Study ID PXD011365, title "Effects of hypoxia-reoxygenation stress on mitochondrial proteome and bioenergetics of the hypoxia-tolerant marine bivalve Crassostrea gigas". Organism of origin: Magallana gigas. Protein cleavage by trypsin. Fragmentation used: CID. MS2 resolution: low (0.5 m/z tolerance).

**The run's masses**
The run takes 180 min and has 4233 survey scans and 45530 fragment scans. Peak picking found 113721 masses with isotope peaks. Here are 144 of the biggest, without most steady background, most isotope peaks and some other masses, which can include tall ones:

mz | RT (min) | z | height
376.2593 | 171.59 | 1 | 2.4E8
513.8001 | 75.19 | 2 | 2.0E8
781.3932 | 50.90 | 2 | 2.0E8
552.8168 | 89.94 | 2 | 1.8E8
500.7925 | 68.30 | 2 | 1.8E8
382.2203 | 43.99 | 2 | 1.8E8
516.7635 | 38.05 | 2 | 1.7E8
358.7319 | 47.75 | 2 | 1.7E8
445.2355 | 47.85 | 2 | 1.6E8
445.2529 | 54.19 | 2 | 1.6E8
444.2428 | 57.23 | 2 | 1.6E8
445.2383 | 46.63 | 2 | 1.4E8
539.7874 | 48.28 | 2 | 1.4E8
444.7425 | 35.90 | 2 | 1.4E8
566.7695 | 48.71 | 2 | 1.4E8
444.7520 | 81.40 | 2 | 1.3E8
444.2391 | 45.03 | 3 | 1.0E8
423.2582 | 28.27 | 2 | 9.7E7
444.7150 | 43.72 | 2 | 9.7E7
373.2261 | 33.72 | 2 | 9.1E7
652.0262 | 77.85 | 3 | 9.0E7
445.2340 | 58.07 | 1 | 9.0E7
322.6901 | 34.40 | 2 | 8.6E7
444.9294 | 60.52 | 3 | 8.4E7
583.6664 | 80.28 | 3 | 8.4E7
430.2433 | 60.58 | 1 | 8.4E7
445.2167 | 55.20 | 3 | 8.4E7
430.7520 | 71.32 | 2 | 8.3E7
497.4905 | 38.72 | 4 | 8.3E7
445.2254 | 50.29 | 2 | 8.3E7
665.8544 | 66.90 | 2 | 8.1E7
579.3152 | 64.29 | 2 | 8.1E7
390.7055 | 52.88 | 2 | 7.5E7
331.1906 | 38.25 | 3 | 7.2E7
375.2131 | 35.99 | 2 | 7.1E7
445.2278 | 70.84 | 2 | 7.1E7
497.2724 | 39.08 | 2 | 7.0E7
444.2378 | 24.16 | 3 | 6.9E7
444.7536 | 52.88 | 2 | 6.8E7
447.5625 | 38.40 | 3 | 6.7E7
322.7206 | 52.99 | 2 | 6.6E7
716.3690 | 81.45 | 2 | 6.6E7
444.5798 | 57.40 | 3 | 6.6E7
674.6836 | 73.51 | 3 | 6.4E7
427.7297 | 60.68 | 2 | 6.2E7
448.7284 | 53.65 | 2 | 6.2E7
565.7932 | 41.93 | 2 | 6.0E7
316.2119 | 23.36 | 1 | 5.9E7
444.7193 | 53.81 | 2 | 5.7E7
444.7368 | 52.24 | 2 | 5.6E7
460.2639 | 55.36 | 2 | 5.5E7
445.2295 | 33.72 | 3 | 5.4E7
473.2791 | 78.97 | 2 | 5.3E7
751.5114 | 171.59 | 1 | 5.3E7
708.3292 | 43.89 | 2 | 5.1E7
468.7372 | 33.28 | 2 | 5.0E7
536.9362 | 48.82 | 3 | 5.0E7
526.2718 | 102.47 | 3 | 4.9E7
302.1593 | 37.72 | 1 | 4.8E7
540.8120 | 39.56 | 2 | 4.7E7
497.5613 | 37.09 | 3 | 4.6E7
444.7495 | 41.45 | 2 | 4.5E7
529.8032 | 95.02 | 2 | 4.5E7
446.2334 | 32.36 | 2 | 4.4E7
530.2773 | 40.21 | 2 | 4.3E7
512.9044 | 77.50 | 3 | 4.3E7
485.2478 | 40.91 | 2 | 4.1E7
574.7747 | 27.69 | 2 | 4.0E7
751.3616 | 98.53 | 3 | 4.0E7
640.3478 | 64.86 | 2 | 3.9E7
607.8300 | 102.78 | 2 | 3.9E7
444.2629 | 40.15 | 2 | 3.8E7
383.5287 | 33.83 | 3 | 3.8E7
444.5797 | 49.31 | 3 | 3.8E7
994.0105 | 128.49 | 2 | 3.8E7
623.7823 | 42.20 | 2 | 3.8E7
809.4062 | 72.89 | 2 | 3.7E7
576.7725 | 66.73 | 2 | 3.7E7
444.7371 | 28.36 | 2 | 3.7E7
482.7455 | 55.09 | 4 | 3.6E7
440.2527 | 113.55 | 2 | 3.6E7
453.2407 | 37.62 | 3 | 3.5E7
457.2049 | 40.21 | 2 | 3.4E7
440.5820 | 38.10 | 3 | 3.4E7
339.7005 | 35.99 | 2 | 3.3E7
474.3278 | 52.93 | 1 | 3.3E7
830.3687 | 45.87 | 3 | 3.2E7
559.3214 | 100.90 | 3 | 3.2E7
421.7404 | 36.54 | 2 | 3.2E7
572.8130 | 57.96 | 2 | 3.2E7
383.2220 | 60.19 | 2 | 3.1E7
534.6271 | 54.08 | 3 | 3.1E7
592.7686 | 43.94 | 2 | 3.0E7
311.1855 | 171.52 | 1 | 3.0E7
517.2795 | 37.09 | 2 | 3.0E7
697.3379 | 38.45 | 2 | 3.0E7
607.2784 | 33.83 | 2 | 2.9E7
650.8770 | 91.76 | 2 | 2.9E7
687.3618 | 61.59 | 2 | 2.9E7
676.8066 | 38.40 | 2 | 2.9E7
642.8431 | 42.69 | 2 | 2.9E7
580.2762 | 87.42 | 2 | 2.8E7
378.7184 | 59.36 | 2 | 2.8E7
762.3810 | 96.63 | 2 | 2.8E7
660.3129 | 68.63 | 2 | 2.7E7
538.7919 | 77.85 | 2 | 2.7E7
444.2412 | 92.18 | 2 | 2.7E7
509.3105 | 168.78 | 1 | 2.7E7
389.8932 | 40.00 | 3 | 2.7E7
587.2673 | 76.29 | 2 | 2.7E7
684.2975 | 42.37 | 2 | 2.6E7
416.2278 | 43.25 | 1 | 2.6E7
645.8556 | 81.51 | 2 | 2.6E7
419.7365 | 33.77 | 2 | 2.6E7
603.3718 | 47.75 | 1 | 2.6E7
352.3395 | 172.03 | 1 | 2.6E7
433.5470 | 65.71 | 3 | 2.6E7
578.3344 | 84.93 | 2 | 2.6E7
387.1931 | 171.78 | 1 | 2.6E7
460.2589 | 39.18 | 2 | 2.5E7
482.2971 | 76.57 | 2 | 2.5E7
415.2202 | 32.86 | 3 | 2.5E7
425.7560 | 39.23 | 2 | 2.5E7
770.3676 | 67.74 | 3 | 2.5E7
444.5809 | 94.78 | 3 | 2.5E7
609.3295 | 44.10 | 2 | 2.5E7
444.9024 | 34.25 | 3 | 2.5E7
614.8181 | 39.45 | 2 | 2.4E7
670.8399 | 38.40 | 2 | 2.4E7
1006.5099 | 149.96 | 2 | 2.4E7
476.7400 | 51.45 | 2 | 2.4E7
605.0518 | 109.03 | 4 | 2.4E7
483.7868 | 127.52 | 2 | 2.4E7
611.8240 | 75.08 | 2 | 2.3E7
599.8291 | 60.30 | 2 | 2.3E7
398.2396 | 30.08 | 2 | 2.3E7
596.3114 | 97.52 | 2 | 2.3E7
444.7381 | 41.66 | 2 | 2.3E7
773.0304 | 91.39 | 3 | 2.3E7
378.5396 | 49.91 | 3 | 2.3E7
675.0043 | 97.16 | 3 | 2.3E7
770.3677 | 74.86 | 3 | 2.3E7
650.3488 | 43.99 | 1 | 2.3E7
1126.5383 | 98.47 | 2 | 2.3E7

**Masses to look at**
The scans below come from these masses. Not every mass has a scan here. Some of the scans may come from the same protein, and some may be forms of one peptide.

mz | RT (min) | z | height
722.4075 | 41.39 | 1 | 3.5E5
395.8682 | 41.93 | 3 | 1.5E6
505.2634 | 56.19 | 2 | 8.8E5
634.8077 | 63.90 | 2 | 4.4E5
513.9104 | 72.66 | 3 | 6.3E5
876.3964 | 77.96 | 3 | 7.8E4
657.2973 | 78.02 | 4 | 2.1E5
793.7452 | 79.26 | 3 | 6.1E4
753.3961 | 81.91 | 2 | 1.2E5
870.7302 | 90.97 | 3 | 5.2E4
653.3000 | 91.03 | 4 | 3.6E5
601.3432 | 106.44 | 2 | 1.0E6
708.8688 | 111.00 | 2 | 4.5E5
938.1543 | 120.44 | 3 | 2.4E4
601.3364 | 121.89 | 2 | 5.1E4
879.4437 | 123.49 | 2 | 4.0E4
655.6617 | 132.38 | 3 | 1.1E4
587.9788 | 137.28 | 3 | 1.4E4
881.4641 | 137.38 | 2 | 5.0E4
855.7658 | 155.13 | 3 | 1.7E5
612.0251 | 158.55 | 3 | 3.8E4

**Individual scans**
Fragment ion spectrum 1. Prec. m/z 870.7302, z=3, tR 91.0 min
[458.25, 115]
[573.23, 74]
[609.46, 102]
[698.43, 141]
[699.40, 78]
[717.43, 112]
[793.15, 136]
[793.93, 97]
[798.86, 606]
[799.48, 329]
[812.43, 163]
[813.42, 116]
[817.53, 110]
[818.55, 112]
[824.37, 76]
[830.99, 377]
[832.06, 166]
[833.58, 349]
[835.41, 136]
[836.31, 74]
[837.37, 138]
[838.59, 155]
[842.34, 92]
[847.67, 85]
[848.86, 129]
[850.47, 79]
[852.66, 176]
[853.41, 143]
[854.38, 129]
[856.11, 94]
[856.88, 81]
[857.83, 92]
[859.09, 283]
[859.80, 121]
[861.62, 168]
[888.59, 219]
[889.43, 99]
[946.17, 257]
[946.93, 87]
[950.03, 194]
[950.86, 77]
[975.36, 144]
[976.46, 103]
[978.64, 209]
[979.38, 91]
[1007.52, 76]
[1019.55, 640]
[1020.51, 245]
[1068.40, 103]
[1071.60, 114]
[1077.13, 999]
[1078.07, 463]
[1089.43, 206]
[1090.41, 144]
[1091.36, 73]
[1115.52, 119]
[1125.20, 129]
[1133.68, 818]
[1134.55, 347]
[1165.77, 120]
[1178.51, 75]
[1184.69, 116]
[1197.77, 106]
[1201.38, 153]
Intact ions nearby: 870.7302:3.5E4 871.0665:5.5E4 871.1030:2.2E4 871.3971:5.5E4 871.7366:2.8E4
Assigned peaks: y(6) 698.43; y(7) 812.43; y(8) 975.36; y(9) 1089.43; y(10) 2+ 609.46; y(12) 2+ 717.43; y(14) 2+ 830.99; y(15) 2+ 888.59; y(16) 2+ 946.17; y(17) 2+ 1019.55; y(18) 2+ 1077.13; y(19) 2+ 1133.68; y(20) 2+ 1197.77; y(20) 3+ 798.86; b(4) 458.25; b(5) 573.23; b(7) 835.41; b(14) 2+ 818.55; y(6) M+1 699.40; b(7) M+1 836.31; y(8) M+1 976.46; y(9) M+1 1090.41
Putative IDs:
1) TDKLDFDDLNSEKNYNSMAAYR: high
Protein: Retinol dehydrogenase 13 (A0A8W8I872, Magallana gigas)

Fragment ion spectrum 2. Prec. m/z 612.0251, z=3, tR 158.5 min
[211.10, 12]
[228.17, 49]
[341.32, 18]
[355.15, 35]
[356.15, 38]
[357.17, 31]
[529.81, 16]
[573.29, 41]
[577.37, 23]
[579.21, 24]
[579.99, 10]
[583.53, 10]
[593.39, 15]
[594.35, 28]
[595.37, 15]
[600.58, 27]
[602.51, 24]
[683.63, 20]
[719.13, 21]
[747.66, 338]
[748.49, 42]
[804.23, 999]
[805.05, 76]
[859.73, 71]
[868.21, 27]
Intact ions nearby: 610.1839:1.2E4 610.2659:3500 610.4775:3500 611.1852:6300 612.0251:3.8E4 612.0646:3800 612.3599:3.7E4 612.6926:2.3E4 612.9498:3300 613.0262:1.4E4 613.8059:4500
Assigned peaks: y(13) 2+ 719.13; y(14) 2+ 747.66; y(15) 2+ 804.23; y(16) 2+ 868.21; y(16) 3+ 579.21; b(2) 228.17
Putative IDs:
1) VQIGADLAQLMAHLLLK: fairly high
Protein: RING-type E3 ubiquitin transferase (A0A8W8K0E7, Magallana gigas)

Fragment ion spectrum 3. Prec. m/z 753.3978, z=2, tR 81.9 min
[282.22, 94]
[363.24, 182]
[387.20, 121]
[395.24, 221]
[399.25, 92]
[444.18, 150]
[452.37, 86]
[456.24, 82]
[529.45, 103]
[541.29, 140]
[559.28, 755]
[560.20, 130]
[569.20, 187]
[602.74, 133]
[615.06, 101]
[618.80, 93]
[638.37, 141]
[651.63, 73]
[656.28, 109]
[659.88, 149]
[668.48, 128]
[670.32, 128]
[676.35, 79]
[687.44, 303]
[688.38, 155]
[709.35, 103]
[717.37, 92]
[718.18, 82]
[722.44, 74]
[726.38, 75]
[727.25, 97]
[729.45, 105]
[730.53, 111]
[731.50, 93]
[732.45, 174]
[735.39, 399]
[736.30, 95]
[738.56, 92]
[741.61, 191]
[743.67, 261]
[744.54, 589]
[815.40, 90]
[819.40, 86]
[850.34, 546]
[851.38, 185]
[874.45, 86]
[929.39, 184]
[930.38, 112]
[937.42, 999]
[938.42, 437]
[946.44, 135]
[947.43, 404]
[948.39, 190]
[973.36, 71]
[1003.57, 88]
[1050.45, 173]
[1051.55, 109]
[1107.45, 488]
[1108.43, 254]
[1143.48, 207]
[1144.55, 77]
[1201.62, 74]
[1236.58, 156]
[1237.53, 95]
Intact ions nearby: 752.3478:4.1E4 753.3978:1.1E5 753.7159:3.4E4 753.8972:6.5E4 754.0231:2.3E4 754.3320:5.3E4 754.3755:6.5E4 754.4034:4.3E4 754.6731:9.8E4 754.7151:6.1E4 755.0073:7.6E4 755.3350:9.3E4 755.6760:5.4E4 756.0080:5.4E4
Assigned peaks: y(3) 363.24; y(5) 559.28; y(6) 687.44; y(7) 850.34; y(8) 937.42; y(9) 1050.45; y(10) 1107.45; y(11) 1236.58; y(11) 2+ 618.80; y(12) 2+ 668.48; b(4) 399.25; b(5) 456.24; b(6) 569.20; b(7) 656.28; b(8) 819.40; b(9) 947.43; b(11) 1143.48; y(4)-H2O 444.18; y(6)-NH3 670.32; b(7)-H2O 638.37; b(9)-H2O 929.39; a(6) or y(5)-H2O 541.29; prec-H2O 2+ 744.54; y(5) M+1 560.20; y(6) M+1 688.38; y(7) M+1 851.38; y(8) M+1 938.42; b(9) M+1 948.39; y(9) M+1 1051.55; y(10) M+1 1108.43; b(11) M+1 1144.55; y(11) M+1 1237.53
Putative IDs:
1) LGVEGLSYQPVSEK: high
Protein: Ileal sodium/bile acid cotransporter (CGI_10014177, K1QBP6, Magallana gigas)

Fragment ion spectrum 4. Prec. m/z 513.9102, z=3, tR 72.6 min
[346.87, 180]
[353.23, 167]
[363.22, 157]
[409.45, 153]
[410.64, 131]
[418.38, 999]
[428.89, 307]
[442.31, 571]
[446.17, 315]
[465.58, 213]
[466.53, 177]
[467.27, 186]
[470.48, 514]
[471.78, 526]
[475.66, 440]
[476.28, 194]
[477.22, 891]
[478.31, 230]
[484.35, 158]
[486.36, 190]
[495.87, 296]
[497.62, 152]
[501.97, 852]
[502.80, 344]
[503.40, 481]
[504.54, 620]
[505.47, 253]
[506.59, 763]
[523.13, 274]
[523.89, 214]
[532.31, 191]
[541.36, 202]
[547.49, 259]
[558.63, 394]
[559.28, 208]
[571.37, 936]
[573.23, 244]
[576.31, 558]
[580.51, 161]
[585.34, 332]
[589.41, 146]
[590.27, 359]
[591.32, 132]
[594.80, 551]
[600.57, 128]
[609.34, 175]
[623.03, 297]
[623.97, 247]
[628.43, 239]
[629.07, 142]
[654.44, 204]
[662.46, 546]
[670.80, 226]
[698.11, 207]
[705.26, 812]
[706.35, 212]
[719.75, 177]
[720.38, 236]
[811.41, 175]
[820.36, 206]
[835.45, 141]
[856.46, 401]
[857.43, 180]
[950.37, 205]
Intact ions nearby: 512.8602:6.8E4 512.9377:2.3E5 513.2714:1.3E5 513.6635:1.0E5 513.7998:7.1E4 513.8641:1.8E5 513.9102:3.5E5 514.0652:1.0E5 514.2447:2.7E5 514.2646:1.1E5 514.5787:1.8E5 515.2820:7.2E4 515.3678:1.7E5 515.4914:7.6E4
Against scan 1, the neutral mass is about 1070.46 Da lighter. Recurring here: that scan's b(5) and b(7). Shifted by that mass, divided by the ion's charge: that scan's y(15) 2+ to 353.23 (y(6) 2+ here), y(17) 2+ to 484.35 (y(8) 2+ here), y(20) 2+ to 662.46 (y(11) 2+ here).
Assigned peaks: y(3) 363.22; y(4) 477.22; y(5) 590.27; y(6) 705.26; y(6) 2+ 353.23; y(7) 820.36; y(8) 2+ 484.35; y(11) 2+ 662.46; y(12) 2+ 719.75; b(5) 573.23; b(6) 720.38; b(7) 835.45; b(7) 2+ 418.38; b(8) 950.37; b(8) 2+ 475.66; b(9) 2+ 532.31; b(10) 2+ or y(10)-H2O 2+ 589.41; y(4) M+1 478.31; y(5) M+1 591.32; y(6) M+1 706.35
Putative IDs:
1) TDKLDFDDLNSEK: high
Protein: Retinol dehydrogenase 13 (A0A8W8I872, Magallana gigas)

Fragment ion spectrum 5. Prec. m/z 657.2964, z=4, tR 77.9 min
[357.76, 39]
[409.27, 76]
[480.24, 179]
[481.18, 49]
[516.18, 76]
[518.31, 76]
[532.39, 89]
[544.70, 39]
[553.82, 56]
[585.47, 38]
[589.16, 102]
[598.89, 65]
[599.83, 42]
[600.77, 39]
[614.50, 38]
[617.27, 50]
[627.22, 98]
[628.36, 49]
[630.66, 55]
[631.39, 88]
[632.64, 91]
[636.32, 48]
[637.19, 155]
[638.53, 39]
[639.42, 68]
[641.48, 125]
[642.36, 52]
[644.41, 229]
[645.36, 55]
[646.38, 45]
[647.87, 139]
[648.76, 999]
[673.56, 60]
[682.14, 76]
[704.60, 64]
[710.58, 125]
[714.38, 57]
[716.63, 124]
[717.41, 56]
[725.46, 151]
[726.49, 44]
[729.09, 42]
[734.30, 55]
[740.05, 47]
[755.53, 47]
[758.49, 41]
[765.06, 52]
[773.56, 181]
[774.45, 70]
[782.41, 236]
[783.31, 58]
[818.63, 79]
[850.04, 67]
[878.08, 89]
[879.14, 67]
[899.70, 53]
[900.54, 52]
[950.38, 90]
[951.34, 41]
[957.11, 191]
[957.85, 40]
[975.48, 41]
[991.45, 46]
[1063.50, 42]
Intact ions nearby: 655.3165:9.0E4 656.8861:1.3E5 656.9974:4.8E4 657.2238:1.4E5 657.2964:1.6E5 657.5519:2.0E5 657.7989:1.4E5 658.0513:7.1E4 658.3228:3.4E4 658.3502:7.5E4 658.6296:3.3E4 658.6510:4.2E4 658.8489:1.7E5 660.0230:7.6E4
Compared with scan 1, the neutral mass is about 15.99 Da heavier. Shifted by that mass, divided by the ion's charge: scan 1's y(6) to 714.38, y(8) to 991.45, y(12) 2+ to 725.46.
Assigned peaks: y(3) 409.27; y(4) 480.24; y(5) 627.22; y(6) 714.38; y(8) 991.45; y(12) 2+ 725.46; y(13) 2+ 782.41; b(8) 950.38; b(9) 1063.50; b(9) 2+ 532.39; b(10) 2+ 589.16; b(16) 2+ 957.11; y(13)-H2O 2+ 773.56; b(18) 3+ or y(12)-H2O 2+ 716.63; y(4) M+1 481.18; y(5) M+1 628.36; b(8) M+1 951.34
Putative IDs:
1) TDKLDFDDLNSEKNYNSM[Oxidation]AAYR: high
Protein: Retinol dehydrogenase 13 (A0A8W8I872, Magallana gigas)

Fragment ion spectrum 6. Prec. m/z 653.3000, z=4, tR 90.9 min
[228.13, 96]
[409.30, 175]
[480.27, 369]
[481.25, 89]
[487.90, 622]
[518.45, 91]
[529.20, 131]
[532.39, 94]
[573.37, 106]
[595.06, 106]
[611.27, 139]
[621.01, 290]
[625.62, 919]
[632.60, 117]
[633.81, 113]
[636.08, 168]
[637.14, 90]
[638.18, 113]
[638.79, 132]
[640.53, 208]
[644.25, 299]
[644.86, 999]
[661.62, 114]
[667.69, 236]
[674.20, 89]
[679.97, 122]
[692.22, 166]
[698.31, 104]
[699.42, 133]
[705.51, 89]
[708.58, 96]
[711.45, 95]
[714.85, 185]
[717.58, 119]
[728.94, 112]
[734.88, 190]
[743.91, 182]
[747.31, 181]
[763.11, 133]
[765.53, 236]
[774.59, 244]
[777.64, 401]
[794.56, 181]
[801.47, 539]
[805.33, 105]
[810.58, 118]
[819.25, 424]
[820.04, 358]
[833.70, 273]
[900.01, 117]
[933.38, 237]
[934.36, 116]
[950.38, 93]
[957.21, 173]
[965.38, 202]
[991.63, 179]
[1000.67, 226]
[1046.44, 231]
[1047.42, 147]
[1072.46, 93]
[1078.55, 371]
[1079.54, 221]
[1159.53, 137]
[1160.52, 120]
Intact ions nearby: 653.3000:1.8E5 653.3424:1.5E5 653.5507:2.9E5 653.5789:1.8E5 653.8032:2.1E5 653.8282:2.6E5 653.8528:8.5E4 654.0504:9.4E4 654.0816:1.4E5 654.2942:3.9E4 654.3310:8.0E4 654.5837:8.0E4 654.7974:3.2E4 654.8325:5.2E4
Same neutral mass as scan 1, in a different charge state and at about the same time. Shared peaks include that scan's b(5), y(6) and y(12) 2+.
Assigned peaks: y(3) 409.30; y(4) 480.27; y(5) 611.27; y(6) 698.31; y(12) 2+ 717.58; y(13) 2+ 774.59; b(5) 573.37; b(8) 950.38; b(9) 2+ 532.39; b(15) 2+ 900.01; b(16) 2+ 957.21; b(17) 2+ 1000.67; y(9)-NH3 1072.46; b(8)-NH3 933.38; b(9)-NH3 1046.44; b(10)-H2O 1159.53; b(17)-H2O 2+ 991.63; y(11) 2+ or y(17)-H2O 3+ 674.20; y(4) M+1 481.25; b(8)-NH3 M+1 934.36; b(9)-NH3 M+1 1047.42; b(10)-H2O M+1 1160.52
Putative IDs:
1) TDKLDFDDLNSEKNYNSMAAYR: high
Protein: Retinol dehydrogenase 13 (A0A8W8I872, Magallana gigas)

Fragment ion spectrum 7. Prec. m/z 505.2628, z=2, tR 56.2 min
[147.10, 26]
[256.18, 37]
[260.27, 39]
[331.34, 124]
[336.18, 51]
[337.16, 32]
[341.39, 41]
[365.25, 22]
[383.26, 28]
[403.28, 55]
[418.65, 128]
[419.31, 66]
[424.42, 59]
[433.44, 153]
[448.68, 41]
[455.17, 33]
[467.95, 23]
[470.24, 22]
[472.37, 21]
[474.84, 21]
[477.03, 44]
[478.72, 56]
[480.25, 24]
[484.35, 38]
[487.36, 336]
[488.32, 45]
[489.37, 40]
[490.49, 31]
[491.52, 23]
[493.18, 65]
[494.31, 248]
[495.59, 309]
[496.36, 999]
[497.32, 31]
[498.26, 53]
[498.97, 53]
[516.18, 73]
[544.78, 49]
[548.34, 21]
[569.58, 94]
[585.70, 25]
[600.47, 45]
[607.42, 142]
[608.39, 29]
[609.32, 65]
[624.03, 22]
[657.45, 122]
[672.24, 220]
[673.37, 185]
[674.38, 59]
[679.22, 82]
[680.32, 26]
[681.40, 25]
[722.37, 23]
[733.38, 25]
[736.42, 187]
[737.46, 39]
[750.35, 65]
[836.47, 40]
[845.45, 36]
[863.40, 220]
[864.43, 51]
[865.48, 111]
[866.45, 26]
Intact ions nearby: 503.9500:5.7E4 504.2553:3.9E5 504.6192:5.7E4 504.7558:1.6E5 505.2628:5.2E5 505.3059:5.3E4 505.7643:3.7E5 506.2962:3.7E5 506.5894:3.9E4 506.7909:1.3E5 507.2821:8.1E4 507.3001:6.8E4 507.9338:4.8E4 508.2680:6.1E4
Assigned peaks: y(1) 147.10; y(2) 260.27; y(3) 331.34; y(4) 494.31; y(5) 607.42; y(6) 736.42; y(7) 865.48; y(7) 2+ 433.44; b(4) 403.28; b(5) 516.18; b(6) 679.22; b(7) 750.35; b(8) 863.40; b(3)-H2O 256.18; b(5)-H2O 498.26; b(8)-H2O 845.45; a(7) 722.37; prec-H2O 2+ 496.36; y(5) M+1 608.39; b(6) M+1 680.32; y(6) M+1 737.46; b(8) M+1 864.43; y(7) M+1 866.45
Putative IDs:
1) GSEELYAIK: high
Protein: Protein kinase C (A0A8W8J680, Magallana gigas)

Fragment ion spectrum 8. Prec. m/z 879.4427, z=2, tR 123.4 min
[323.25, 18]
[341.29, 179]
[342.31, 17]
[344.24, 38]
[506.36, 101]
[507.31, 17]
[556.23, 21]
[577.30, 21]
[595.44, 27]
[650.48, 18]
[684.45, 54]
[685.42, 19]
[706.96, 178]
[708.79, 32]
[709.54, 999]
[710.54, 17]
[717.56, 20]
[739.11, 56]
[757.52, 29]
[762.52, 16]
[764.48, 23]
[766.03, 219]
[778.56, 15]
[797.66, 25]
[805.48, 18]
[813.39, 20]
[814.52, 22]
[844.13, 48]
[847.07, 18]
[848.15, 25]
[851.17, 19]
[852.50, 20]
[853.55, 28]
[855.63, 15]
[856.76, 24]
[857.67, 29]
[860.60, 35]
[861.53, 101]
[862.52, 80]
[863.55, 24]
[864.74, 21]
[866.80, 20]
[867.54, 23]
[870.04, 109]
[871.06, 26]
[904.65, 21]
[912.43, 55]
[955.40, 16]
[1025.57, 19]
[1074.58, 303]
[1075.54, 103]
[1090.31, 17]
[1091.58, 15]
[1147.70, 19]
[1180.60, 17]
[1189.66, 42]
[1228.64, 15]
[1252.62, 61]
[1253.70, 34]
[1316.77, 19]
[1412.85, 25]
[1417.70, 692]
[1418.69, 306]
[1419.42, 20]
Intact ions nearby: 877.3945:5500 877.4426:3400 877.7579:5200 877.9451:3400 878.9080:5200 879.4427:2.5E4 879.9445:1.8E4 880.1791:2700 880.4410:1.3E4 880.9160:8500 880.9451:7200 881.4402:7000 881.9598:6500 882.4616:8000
Assigned peaks: y(4) 506.36; y(7) 805.48; y(8) 862.52; y(10) 1074.58; y(11) 1189.66; y(11) 2+ 595.44; y(13) 1417.70; y(13) 2+ 709.54; y(14) 2+ 766.03; b(3) 341.29; b(6) 684.45; b(12) 1252.62; b(7)-NH3 764.48; y(4) M+1 507.31; b(6) M+1 685.42; y(8) M+1 863.55; y(10) M+1 1075.54; b(12) M+1 1253.70; y(13) M+1 1418.69
Putative IDs:
1) NLIPMDPN[Deamidated]GLADPYVK: fairly high
Protein: Protein kinase C (A0A8W8J680, Magallana gigas)

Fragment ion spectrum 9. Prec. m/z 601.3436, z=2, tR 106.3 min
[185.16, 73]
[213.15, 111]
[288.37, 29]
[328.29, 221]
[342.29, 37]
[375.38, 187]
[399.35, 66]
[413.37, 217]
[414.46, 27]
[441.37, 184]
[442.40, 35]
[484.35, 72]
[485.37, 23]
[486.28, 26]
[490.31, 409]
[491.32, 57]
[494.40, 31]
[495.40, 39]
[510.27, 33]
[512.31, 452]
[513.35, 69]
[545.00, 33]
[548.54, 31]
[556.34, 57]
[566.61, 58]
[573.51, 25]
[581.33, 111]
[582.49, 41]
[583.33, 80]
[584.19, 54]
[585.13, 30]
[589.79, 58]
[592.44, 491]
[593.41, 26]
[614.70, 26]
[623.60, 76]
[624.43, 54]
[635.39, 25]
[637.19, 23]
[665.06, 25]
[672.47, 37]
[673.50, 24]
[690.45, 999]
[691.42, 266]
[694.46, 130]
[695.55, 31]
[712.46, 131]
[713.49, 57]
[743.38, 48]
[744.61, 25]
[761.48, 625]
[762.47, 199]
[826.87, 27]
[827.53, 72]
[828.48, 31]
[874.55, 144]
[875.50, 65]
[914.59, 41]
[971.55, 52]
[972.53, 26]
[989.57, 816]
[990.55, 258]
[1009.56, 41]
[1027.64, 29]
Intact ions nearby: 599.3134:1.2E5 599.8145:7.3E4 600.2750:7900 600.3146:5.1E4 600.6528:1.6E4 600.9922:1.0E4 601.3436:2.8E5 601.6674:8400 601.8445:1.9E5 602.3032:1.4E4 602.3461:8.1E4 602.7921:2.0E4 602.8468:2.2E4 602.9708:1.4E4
Assigned peaks: y(2) 288.37; y(3) 375.38; y(4) 490.31; y(6) 690.45; y(7) 761.48; y(8) 874.55; y(9) 989.57; b(2) 213.15; b(3) 328.29; b(4) 441.37; b(5) 512.31; b(7) 712.46; b(8) 827.53; b(9) 914.59; b(10) 1027.64; y(6)-H2O 672.47; y(7)-H2O 743.38; y(9)-H2O 971.55; b(5)-H2O 494.40; b(6)-H2O 581.33; b(7)-H2O 694.46; b(10)-H2O 1009.56; a(2) 185.16; a(4) 413.37; a(5) 484.35; prec-H2O 2+ 592.44; b(4) M+1 442.40; y(4) M+1 491.32; b(5) M+1 513.35; b(6)-H2O M+1 582.49; y(6) M+1 691.42; b(7)-H2O M+1 695.55; b(7) M+1 713.49; y(7) M+1 762.47; b(8) M+1 828.48; y(8) M+1 875.50; y(9) M+1 990.55
Putative IDs:
1) IVDLASLDSIR: high
Protein: Retinol dehydrogenase 13 (A0A8W8I872, Magallana gigas)

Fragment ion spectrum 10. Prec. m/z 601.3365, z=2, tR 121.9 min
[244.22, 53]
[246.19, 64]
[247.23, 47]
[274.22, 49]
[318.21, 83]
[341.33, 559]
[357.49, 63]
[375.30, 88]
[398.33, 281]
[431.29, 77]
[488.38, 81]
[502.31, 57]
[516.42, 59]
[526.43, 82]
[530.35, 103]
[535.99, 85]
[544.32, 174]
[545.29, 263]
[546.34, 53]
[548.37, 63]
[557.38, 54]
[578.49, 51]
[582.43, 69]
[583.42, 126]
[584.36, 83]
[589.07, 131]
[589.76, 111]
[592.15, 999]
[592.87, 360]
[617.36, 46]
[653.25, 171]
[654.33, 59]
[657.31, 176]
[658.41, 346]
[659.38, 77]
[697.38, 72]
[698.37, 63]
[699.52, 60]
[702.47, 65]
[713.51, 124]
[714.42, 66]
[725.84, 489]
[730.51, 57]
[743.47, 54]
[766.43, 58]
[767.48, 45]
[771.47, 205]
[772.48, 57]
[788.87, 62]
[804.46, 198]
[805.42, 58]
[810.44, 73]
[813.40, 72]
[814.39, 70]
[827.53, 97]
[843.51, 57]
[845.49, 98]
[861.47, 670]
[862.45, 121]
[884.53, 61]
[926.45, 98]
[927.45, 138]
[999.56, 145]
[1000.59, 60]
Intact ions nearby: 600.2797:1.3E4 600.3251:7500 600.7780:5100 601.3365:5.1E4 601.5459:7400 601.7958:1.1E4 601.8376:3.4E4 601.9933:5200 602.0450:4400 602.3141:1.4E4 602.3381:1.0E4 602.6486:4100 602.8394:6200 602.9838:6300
Assigned peaks: y(2) 244.22; y(3) 341.33; y(4) 398.33; y(5) 545.29; y(6) 658.41; y(7) 771.47; y(8) 884.53; y(9) 999.56; b(3) 318.21; b(4) 431.29; b(5) 544.32; b(6) 657.31; b(7) 804.46; b(8) 861.47; b(8)-H2O 843.51; prec-H2O 2+ 592.15; y(5) M+1 546.34; y(6) M+1 659.38; y(7) M+1 772.48; b(7) M+1 805.42; b(8) M+1 862.45; y(9) M+1 1000.59
Putative IDs:
1) AMDLILFGPPK: high
Protein: Stromal interaction molecule 1 (CGI_10022563, K1QEU3, Magallana gigas)

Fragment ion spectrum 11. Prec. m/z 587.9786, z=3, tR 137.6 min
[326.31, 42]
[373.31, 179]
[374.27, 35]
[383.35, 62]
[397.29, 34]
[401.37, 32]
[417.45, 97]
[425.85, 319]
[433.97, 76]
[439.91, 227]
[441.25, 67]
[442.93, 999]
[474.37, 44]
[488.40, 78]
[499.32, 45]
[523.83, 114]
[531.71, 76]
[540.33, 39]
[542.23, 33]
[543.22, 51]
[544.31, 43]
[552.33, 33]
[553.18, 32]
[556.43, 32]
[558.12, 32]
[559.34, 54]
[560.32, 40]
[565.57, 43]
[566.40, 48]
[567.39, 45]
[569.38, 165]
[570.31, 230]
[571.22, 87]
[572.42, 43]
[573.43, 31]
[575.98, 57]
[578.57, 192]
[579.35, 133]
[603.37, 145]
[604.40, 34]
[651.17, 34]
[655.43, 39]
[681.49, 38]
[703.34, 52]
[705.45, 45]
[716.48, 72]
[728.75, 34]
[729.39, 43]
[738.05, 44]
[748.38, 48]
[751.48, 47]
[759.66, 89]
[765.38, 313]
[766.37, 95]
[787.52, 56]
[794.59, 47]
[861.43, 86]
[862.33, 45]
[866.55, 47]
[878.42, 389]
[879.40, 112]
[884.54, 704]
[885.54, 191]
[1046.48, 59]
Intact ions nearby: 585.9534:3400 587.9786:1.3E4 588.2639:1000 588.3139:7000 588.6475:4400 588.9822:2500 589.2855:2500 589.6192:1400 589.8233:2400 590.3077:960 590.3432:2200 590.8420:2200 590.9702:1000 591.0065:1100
Assigned peaks: y(3) 401.37; y(4) 488.40; y(5) 603.37; y(6) 716.48; y(7) 787.52; y(8) 884.54; y(8) 2+ 442.93; y(9) 2+ 499.32; y(10) 2+ 556.43; y(13) 2+ 759.66; b(6) 765.38; b(7) 878.42; b(7) 2+ 439.91; b(9) 1046.48; b(9) 2+ 523.83; y(8)-H2O 866.55; b(6)-NH3 748.38; b(7)-NH3 861.43; y(5) M+1 604.40; b(6) M+1 766.37; b(7)-NH3 M+1 862.33; b(7) M+1 879.40; y(8) M+1 885.54
Putative IDs:
1) IMYDQNIPALDSILR: high
Protein: Uncharacterized protein (CGI_10004799, K1PQA1, Magallana gigas)

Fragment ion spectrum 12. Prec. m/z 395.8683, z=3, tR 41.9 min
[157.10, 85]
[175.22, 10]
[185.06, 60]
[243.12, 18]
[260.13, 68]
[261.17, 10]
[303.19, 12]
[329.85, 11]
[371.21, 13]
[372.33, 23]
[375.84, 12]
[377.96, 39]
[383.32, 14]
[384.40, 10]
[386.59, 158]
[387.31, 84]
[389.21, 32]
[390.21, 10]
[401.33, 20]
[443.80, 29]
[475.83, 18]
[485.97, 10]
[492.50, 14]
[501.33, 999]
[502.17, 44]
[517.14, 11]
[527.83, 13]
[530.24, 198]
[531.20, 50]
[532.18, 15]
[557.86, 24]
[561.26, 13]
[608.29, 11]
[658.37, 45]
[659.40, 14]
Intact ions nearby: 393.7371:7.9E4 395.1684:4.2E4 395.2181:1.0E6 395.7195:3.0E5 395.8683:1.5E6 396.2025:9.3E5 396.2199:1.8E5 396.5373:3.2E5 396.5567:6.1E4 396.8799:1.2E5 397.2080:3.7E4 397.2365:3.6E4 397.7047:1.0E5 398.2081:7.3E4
Assigned peaks: y(7) 2+ 386.59; y(8) 2+ 443.80; y(9) 2+ 501.33; y(10) 2+ 557.86; y(10) 3+ 372.33; b(2) 185.06; a(2) 157.10; a(4) 387.31
Putative IDs:
1) AIDDYPHAVGK: high
Protein: Dolichyl-diphosphooligosaccharide--protein glycosyltransferase 48 kDa subunit (A0A8W8K5P7, Magallana gigas)

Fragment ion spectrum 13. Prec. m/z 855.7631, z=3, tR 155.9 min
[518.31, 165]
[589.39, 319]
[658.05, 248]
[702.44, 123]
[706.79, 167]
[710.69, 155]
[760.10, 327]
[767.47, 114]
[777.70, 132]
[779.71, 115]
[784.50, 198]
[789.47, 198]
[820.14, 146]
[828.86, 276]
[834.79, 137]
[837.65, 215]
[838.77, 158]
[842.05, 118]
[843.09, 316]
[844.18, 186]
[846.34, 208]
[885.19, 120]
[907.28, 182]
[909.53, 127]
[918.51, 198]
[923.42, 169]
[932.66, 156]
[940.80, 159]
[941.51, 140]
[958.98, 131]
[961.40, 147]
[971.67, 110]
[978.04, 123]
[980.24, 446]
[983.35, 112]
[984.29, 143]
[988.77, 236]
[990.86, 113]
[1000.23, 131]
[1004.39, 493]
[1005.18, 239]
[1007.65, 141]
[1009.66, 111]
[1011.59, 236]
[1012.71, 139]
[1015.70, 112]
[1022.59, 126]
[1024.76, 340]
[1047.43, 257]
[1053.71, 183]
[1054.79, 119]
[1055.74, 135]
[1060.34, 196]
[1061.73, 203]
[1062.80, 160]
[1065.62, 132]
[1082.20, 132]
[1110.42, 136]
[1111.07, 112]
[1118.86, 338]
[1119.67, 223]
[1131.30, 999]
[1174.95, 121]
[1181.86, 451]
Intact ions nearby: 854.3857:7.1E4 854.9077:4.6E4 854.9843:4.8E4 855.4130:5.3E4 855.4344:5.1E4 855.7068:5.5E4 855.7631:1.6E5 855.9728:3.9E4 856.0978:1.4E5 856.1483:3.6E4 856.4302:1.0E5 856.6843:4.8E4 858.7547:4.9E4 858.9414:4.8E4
Assigned peaks: y(5) 518.31; y(6) 589.39; y(7) 702.44; y(8) 789.47; y(9) 918.51; y(16) 2+ 885.19; b(10) 1011.59; b(14) 2+ 760.10; b(17) 2+ 932.66; b(19) 2+ 1024.76; b(21) 2+ 1131.30; b(22) 2+ 1181.86; b(18)-H2O 2+ 980.24; b(10) M+1 1012.71
Putative IDs:
1) TPLQGAQTTIYC[Propionamide]AVEESLANVTGK: very low
Protein: Retinol dehydrogenase 13 (A0A8W8I872, Magallana gigas), if the peptide is right

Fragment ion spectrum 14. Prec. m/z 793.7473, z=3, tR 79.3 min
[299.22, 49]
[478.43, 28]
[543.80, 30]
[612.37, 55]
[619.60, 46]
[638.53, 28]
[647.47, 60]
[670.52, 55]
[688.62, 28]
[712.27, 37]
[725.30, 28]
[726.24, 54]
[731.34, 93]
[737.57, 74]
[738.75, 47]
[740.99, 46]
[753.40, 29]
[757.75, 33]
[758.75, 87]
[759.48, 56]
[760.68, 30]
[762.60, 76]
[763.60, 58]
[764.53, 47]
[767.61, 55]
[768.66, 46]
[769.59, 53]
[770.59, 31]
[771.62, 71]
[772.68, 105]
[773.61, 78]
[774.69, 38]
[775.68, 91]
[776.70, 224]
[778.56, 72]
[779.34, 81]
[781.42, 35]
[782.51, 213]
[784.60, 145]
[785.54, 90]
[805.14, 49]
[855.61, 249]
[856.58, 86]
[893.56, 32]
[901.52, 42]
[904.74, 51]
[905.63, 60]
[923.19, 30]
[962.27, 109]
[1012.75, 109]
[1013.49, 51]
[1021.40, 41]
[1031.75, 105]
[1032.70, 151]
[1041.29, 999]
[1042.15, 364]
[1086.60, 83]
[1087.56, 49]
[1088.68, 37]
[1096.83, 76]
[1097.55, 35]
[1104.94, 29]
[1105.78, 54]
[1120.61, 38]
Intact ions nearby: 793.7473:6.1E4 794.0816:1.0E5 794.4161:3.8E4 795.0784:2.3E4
Assigned peaks: y(10) 1086.60; y(11) 2+ 612.37; y(14) 2+ 769.59; y(15) 2+ 805.14; y(16) 2+ 855.61; y(18) 2+ 962.27; y(19) 2+ 1012.75; y(20) 2+ 1041.29; b(2) 299.22; b(6) 670.52; b(12) 2+ 647.47; b(7)-H2O 753.40; y(10) M+1 1087.56
Putative IDs:
1) [Carbamidomethyl]-LQGTNVTANSLHPGVVDTELTR: medium
Protein: Retinol dehydrogenase 13 (A0A8W8I872, Magallana gigas), if the peptide is right

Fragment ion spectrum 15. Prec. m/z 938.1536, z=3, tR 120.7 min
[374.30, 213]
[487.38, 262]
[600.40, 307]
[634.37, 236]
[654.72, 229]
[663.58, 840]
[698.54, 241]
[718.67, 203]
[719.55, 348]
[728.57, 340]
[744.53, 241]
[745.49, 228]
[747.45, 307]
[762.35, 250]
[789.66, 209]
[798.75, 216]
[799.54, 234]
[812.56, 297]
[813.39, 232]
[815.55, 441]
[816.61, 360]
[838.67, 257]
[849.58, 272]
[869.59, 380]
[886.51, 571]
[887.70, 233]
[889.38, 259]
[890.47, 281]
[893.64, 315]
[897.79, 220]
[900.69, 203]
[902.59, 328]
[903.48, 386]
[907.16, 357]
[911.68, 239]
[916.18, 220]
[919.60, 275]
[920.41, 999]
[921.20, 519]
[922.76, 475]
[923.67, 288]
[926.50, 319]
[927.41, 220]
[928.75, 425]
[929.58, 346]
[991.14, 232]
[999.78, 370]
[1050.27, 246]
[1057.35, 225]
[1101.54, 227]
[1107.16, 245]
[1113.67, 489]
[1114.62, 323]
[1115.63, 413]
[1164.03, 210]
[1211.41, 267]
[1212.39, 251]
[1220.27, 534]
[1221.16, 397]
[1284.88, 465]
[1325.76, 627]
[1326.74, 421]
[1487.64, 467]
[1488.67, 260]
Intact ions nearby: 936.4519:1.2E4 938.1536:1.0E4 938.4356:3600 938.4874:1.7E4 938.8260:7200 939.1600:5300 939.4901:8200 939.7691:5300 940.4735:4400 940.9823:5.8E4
Assigned peaks: y(3) 374.30; y(4) 487.38; y(5) 600.40; y(6) 728.57; y(7) 815.55; y(8) 886.51; y(10) 1115.63; y(12) 1325.76; y(12) 2+ 663.58; y(20) 2+ 1050.27; b(10) 1057.35; b(14) 1487.64; b(14) 2+ 744.53; b(16) 2+ 849.58; b(19) 2+ 999.78; b(21) 2+ 1107.16; b(22) 2+ 1164.03; b(23) 2+ 1220.27; y(8) M+1 887.70; y(12) M+1 1326.74; b(14) M+1 1488.67
Putative IDs:
1) DNKLNESGAQSTLEPITQASQLLQAR: fairly high
Protein: Myosin-Vb (CGI_10005126, K1PAQ4, Magallana gigas)

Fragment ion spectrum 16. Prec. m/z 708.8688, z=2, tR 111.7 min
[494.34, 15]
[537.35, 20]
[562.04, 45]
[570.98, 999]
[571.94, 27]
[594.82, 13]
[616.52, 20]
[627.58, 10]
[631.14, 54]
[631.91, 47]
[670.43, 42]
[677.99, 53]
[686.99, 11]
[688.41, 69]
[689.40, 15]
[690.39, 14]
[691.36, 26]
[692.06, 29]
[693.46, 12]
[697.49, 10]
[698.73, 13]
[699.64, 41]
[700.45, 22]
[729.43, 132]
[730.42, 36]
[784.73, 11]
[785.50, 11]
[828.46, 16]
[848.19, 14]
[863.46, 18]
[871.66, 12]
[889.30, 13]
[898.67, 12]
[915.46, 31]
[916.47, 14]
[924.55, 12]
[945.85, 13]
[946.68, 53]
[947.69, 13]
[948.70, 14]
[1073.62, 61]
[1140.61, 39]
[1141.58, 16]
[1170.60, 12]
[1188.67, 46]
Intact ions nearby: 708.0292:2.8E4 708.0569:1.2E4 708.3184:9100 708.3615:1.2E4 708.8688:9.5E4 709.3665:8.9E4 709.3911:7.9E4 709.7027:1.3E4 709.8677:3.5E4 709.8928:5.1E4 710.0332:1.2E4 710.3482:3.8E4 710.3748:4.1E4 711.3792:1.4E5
Assigned peaks: y(5) 729.43; y(9) 1140.61; y(9) 2+ 570.98; b(6) 688.41; b(6)-H2O 670.43; b(6) M+1 689.40; y(5) M+1 730.42; y(9) M+1 1141.58
Putative IDs:
1) YLPQSVPFYFR: high
Protein: Retinol dehydrogenase 13 (A0A8W8I872, Magallana gigas)

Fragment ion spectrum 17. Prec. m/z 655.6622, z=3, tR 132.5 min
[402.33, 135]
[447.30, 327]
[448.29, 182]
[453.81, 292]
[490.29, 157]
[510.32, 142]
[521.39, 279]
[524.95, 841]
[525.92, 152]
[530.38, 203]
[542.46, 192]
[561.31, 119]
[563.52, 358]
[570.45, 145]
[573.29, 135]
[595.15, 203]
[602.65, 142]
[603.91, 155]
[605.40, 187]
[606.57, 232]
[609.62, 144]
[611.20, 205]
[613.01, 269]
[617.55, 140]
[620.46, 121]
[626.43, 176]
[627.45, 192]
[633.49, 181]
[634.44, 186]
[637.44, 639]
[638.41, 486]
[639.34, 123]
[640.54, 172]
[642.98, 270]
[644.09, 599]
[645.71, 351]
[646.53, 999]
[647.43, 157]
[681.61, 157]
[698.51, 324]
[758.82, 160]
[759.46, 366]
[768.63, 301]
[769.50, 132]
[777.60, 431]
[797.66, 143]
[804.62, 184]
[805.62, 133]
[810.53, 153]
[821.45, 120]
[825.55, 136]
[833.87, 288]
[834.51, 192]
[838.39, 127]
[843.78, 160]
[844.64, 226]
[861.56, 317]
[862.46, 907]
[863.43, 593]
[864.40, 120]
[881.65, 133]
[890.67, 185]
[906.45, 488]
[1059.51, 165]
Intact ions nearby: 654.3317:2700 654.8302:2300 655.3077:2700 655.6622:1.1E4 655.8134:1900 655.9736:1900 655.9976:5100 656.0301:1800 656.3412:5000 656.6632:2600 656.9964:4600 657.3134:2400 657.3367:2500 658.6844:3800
Assigned peaks: y(5) 530.38; y(6) 644.09; y(7) 759.46; y(8) 906.45; y(9) 2+ 510.32; y(11) 2+ 634.44; y(14) 2+ 777.60; y(16) 2+ 890.67; b(6) 570.45; b(10) 1059.51; b(11) 2+ 603.91; b(15) 2+ 804.62; b(16) 2+ 861.56; b(7) or y(12) 2+ 698.51
Putative IDs:
1) ANLLGTQFTLFDNGDNPK: high
Protein: Tubby-like protein (A0A8W8JG85, Magallana gigas)

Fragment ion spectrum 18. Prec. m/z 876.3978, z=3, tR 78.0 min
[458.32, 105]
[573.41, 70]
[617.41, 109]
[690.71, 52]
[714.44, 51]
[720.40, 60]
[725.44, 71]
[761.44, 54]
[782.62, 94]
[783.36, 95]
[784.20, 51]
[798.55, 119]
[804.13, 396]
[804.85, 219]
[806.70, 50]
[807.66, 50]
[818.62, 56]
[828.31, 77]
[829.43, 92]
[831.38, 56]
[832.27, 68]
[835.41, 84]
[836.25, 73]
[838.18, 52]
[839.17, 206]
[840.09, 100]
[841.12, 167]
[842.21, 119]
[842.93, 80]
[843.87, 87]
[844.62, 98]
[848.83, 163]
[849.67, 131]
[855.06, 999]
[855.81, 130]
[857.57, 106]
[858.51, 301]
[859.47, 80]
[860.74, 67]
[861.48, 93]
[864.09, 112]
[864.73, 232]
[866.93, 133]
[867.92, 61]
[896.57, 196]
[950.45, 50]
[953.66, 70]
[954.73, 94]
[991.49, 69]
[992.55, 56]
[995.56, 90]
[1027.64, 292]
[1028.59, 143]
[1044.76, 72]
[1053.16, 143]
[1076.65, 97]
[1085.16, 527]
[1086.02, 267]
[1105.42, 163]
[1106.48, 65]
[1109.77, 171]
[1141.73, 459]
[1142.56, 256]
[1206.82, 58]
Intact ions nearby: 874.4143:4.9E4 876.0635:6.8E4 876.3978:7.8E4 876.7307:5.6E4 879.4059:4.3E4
Assigned peaks: y(6) 714.44; y(7) 828.31; y(9) 1105.42; y(10) 2+ 617.41; y(12) 2+ 725.44; y(13) 2+ 782.62; y(14) 2+ 839.17; y(15) 2+ 896.57; y(17) 2+ 1027.64; y(18) 2+ 1085.16; y(19) 2+ 1141.73; y(20) 3+ 804.13; b(4) 458.32; b(5) 573.41; b(6) 720.40; b(7) 835.41; b(8) 950.45; b(14) 2+ 818.62; b(19) 2+ 1109.77; y(9) M+1 1106.48
Putative IDs:
1) TDKLDFDDLNSEKNYNSM[Oxidation]AAYR with an M+1 precursor: high
Protein: Retinol dehydrogenase 13 (A0A8W8I872, Magallana gigas)

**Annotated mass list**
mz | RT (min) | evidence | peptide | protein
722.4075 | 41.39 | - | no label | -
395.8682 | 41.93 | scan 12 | AIDDYPHAVGK | Dolichyl-diphosphooligosaccharide--protein glycosyltransferase 48 kDa subunit (A0A8W8K5P7)
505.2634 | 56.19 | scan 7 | GSEELYAIK | Protein kinase C (A0A8W8J680)
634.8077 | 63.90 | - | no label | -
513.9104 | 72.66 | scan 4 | TDKLDFDDLNSEK | Retinol dehydrogenase 13 (A0A8W8I872)
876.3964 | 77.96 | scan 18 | TDKLDFDDLNSEKNYNSM[Oxidation]AAYR with an M+1 precursor | Retinol dehydrogenase 13 (A0A8W8I872)
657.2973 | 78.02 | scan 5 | TDKLDFDDLNSEKNYNSM[Oxidation]AAYR | Retinol dehydrogenase 13 (A0A8W8I872)
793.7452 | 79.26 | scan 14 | [Carbamidomethyl]-LQGTNVTANSLHPGVVDTELTR (uncertain) | Retinol dehydrogenase 13 (A0A8W8I872), if the peptide is right
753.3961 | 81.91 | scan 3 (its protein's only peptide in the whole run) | LGVEGLSYQPVSEK | Ileal sodium/bile acid cotransporter (K1QBP6) (rests on one peptide)
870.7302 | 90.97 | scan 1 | TDKLDFDDLNSEKNYNSMAAYR | Retinol dehydrogenase 13 (A0A8W8I872)
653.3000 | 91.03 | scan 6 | TDKLDFDDLNSEKNYNSMAAYR | Retinol dehydrogenase 13 (A0A8W8I872)
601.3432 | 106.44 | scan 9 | IVDLASLDSIR | Retinol dehydrogenase 13 (A0A8W8I872)
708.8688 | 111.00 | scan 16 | YLPQSVPFYFR | Retinol dehydrogenase 13 (A0A8W8I872)
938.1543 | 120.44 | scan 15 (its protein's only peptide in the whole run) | DNKLNESGAQSTLEPITQASQLLQAR | Myosin-Vb (K1PAQ4) (rests on one peptide)
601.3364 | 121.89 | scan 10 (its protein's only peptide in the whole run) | AMDLILFGPPK | Stromal interaction molecule 1 (K1QEU3) (rests on one peptide)
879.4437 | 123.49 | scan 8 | NLIPMDPN[Deamidated]GLADPYVK | Protein kinase C (A0A8W8J680)
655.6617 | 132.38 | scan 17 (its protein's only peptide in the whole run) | ANLLGTQFTLFDNGDNPK | Tubby-like protein (A0A8W8JG85) (rests on one peptide)
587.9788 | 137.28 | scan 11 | IMYDQNIPALDSILR | Uncharacterized protein (K1PQA1)
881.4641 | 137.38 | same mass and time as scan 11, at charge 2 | IMYDQNIPALDSILR | Uncharacterized protein (K1PQA1)
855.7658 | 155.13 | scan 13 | TPLQGAQTTIYC[Propionamide]AVEESLANVTGK (only a guess) | Retinol dehydrogenase 13 (A0A8W8I872), if the peptide is right
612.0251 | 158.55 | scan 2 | VQIGADLAQLMAHLLLK | RING-type E3 ubiquitin transferase (A0A8W8K0E7)

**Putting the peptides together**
- Scans 1, 4, 5, 6, 9, 16 and 18: 4 peptides of Retinol dehydrogenase 13 (A0A8W8I872, Magallana gigas). These scans cover residues 107-117, 192-213 and 252-262 of its 333 residues. Scans 13 and 14 may belong here too.
- Scans 7 and 8: 2 peptides of Protein kinase C (A0A8W8J680, Magallana gigas). These scans cover residues 174-189 and 350-358 of its 665 residues.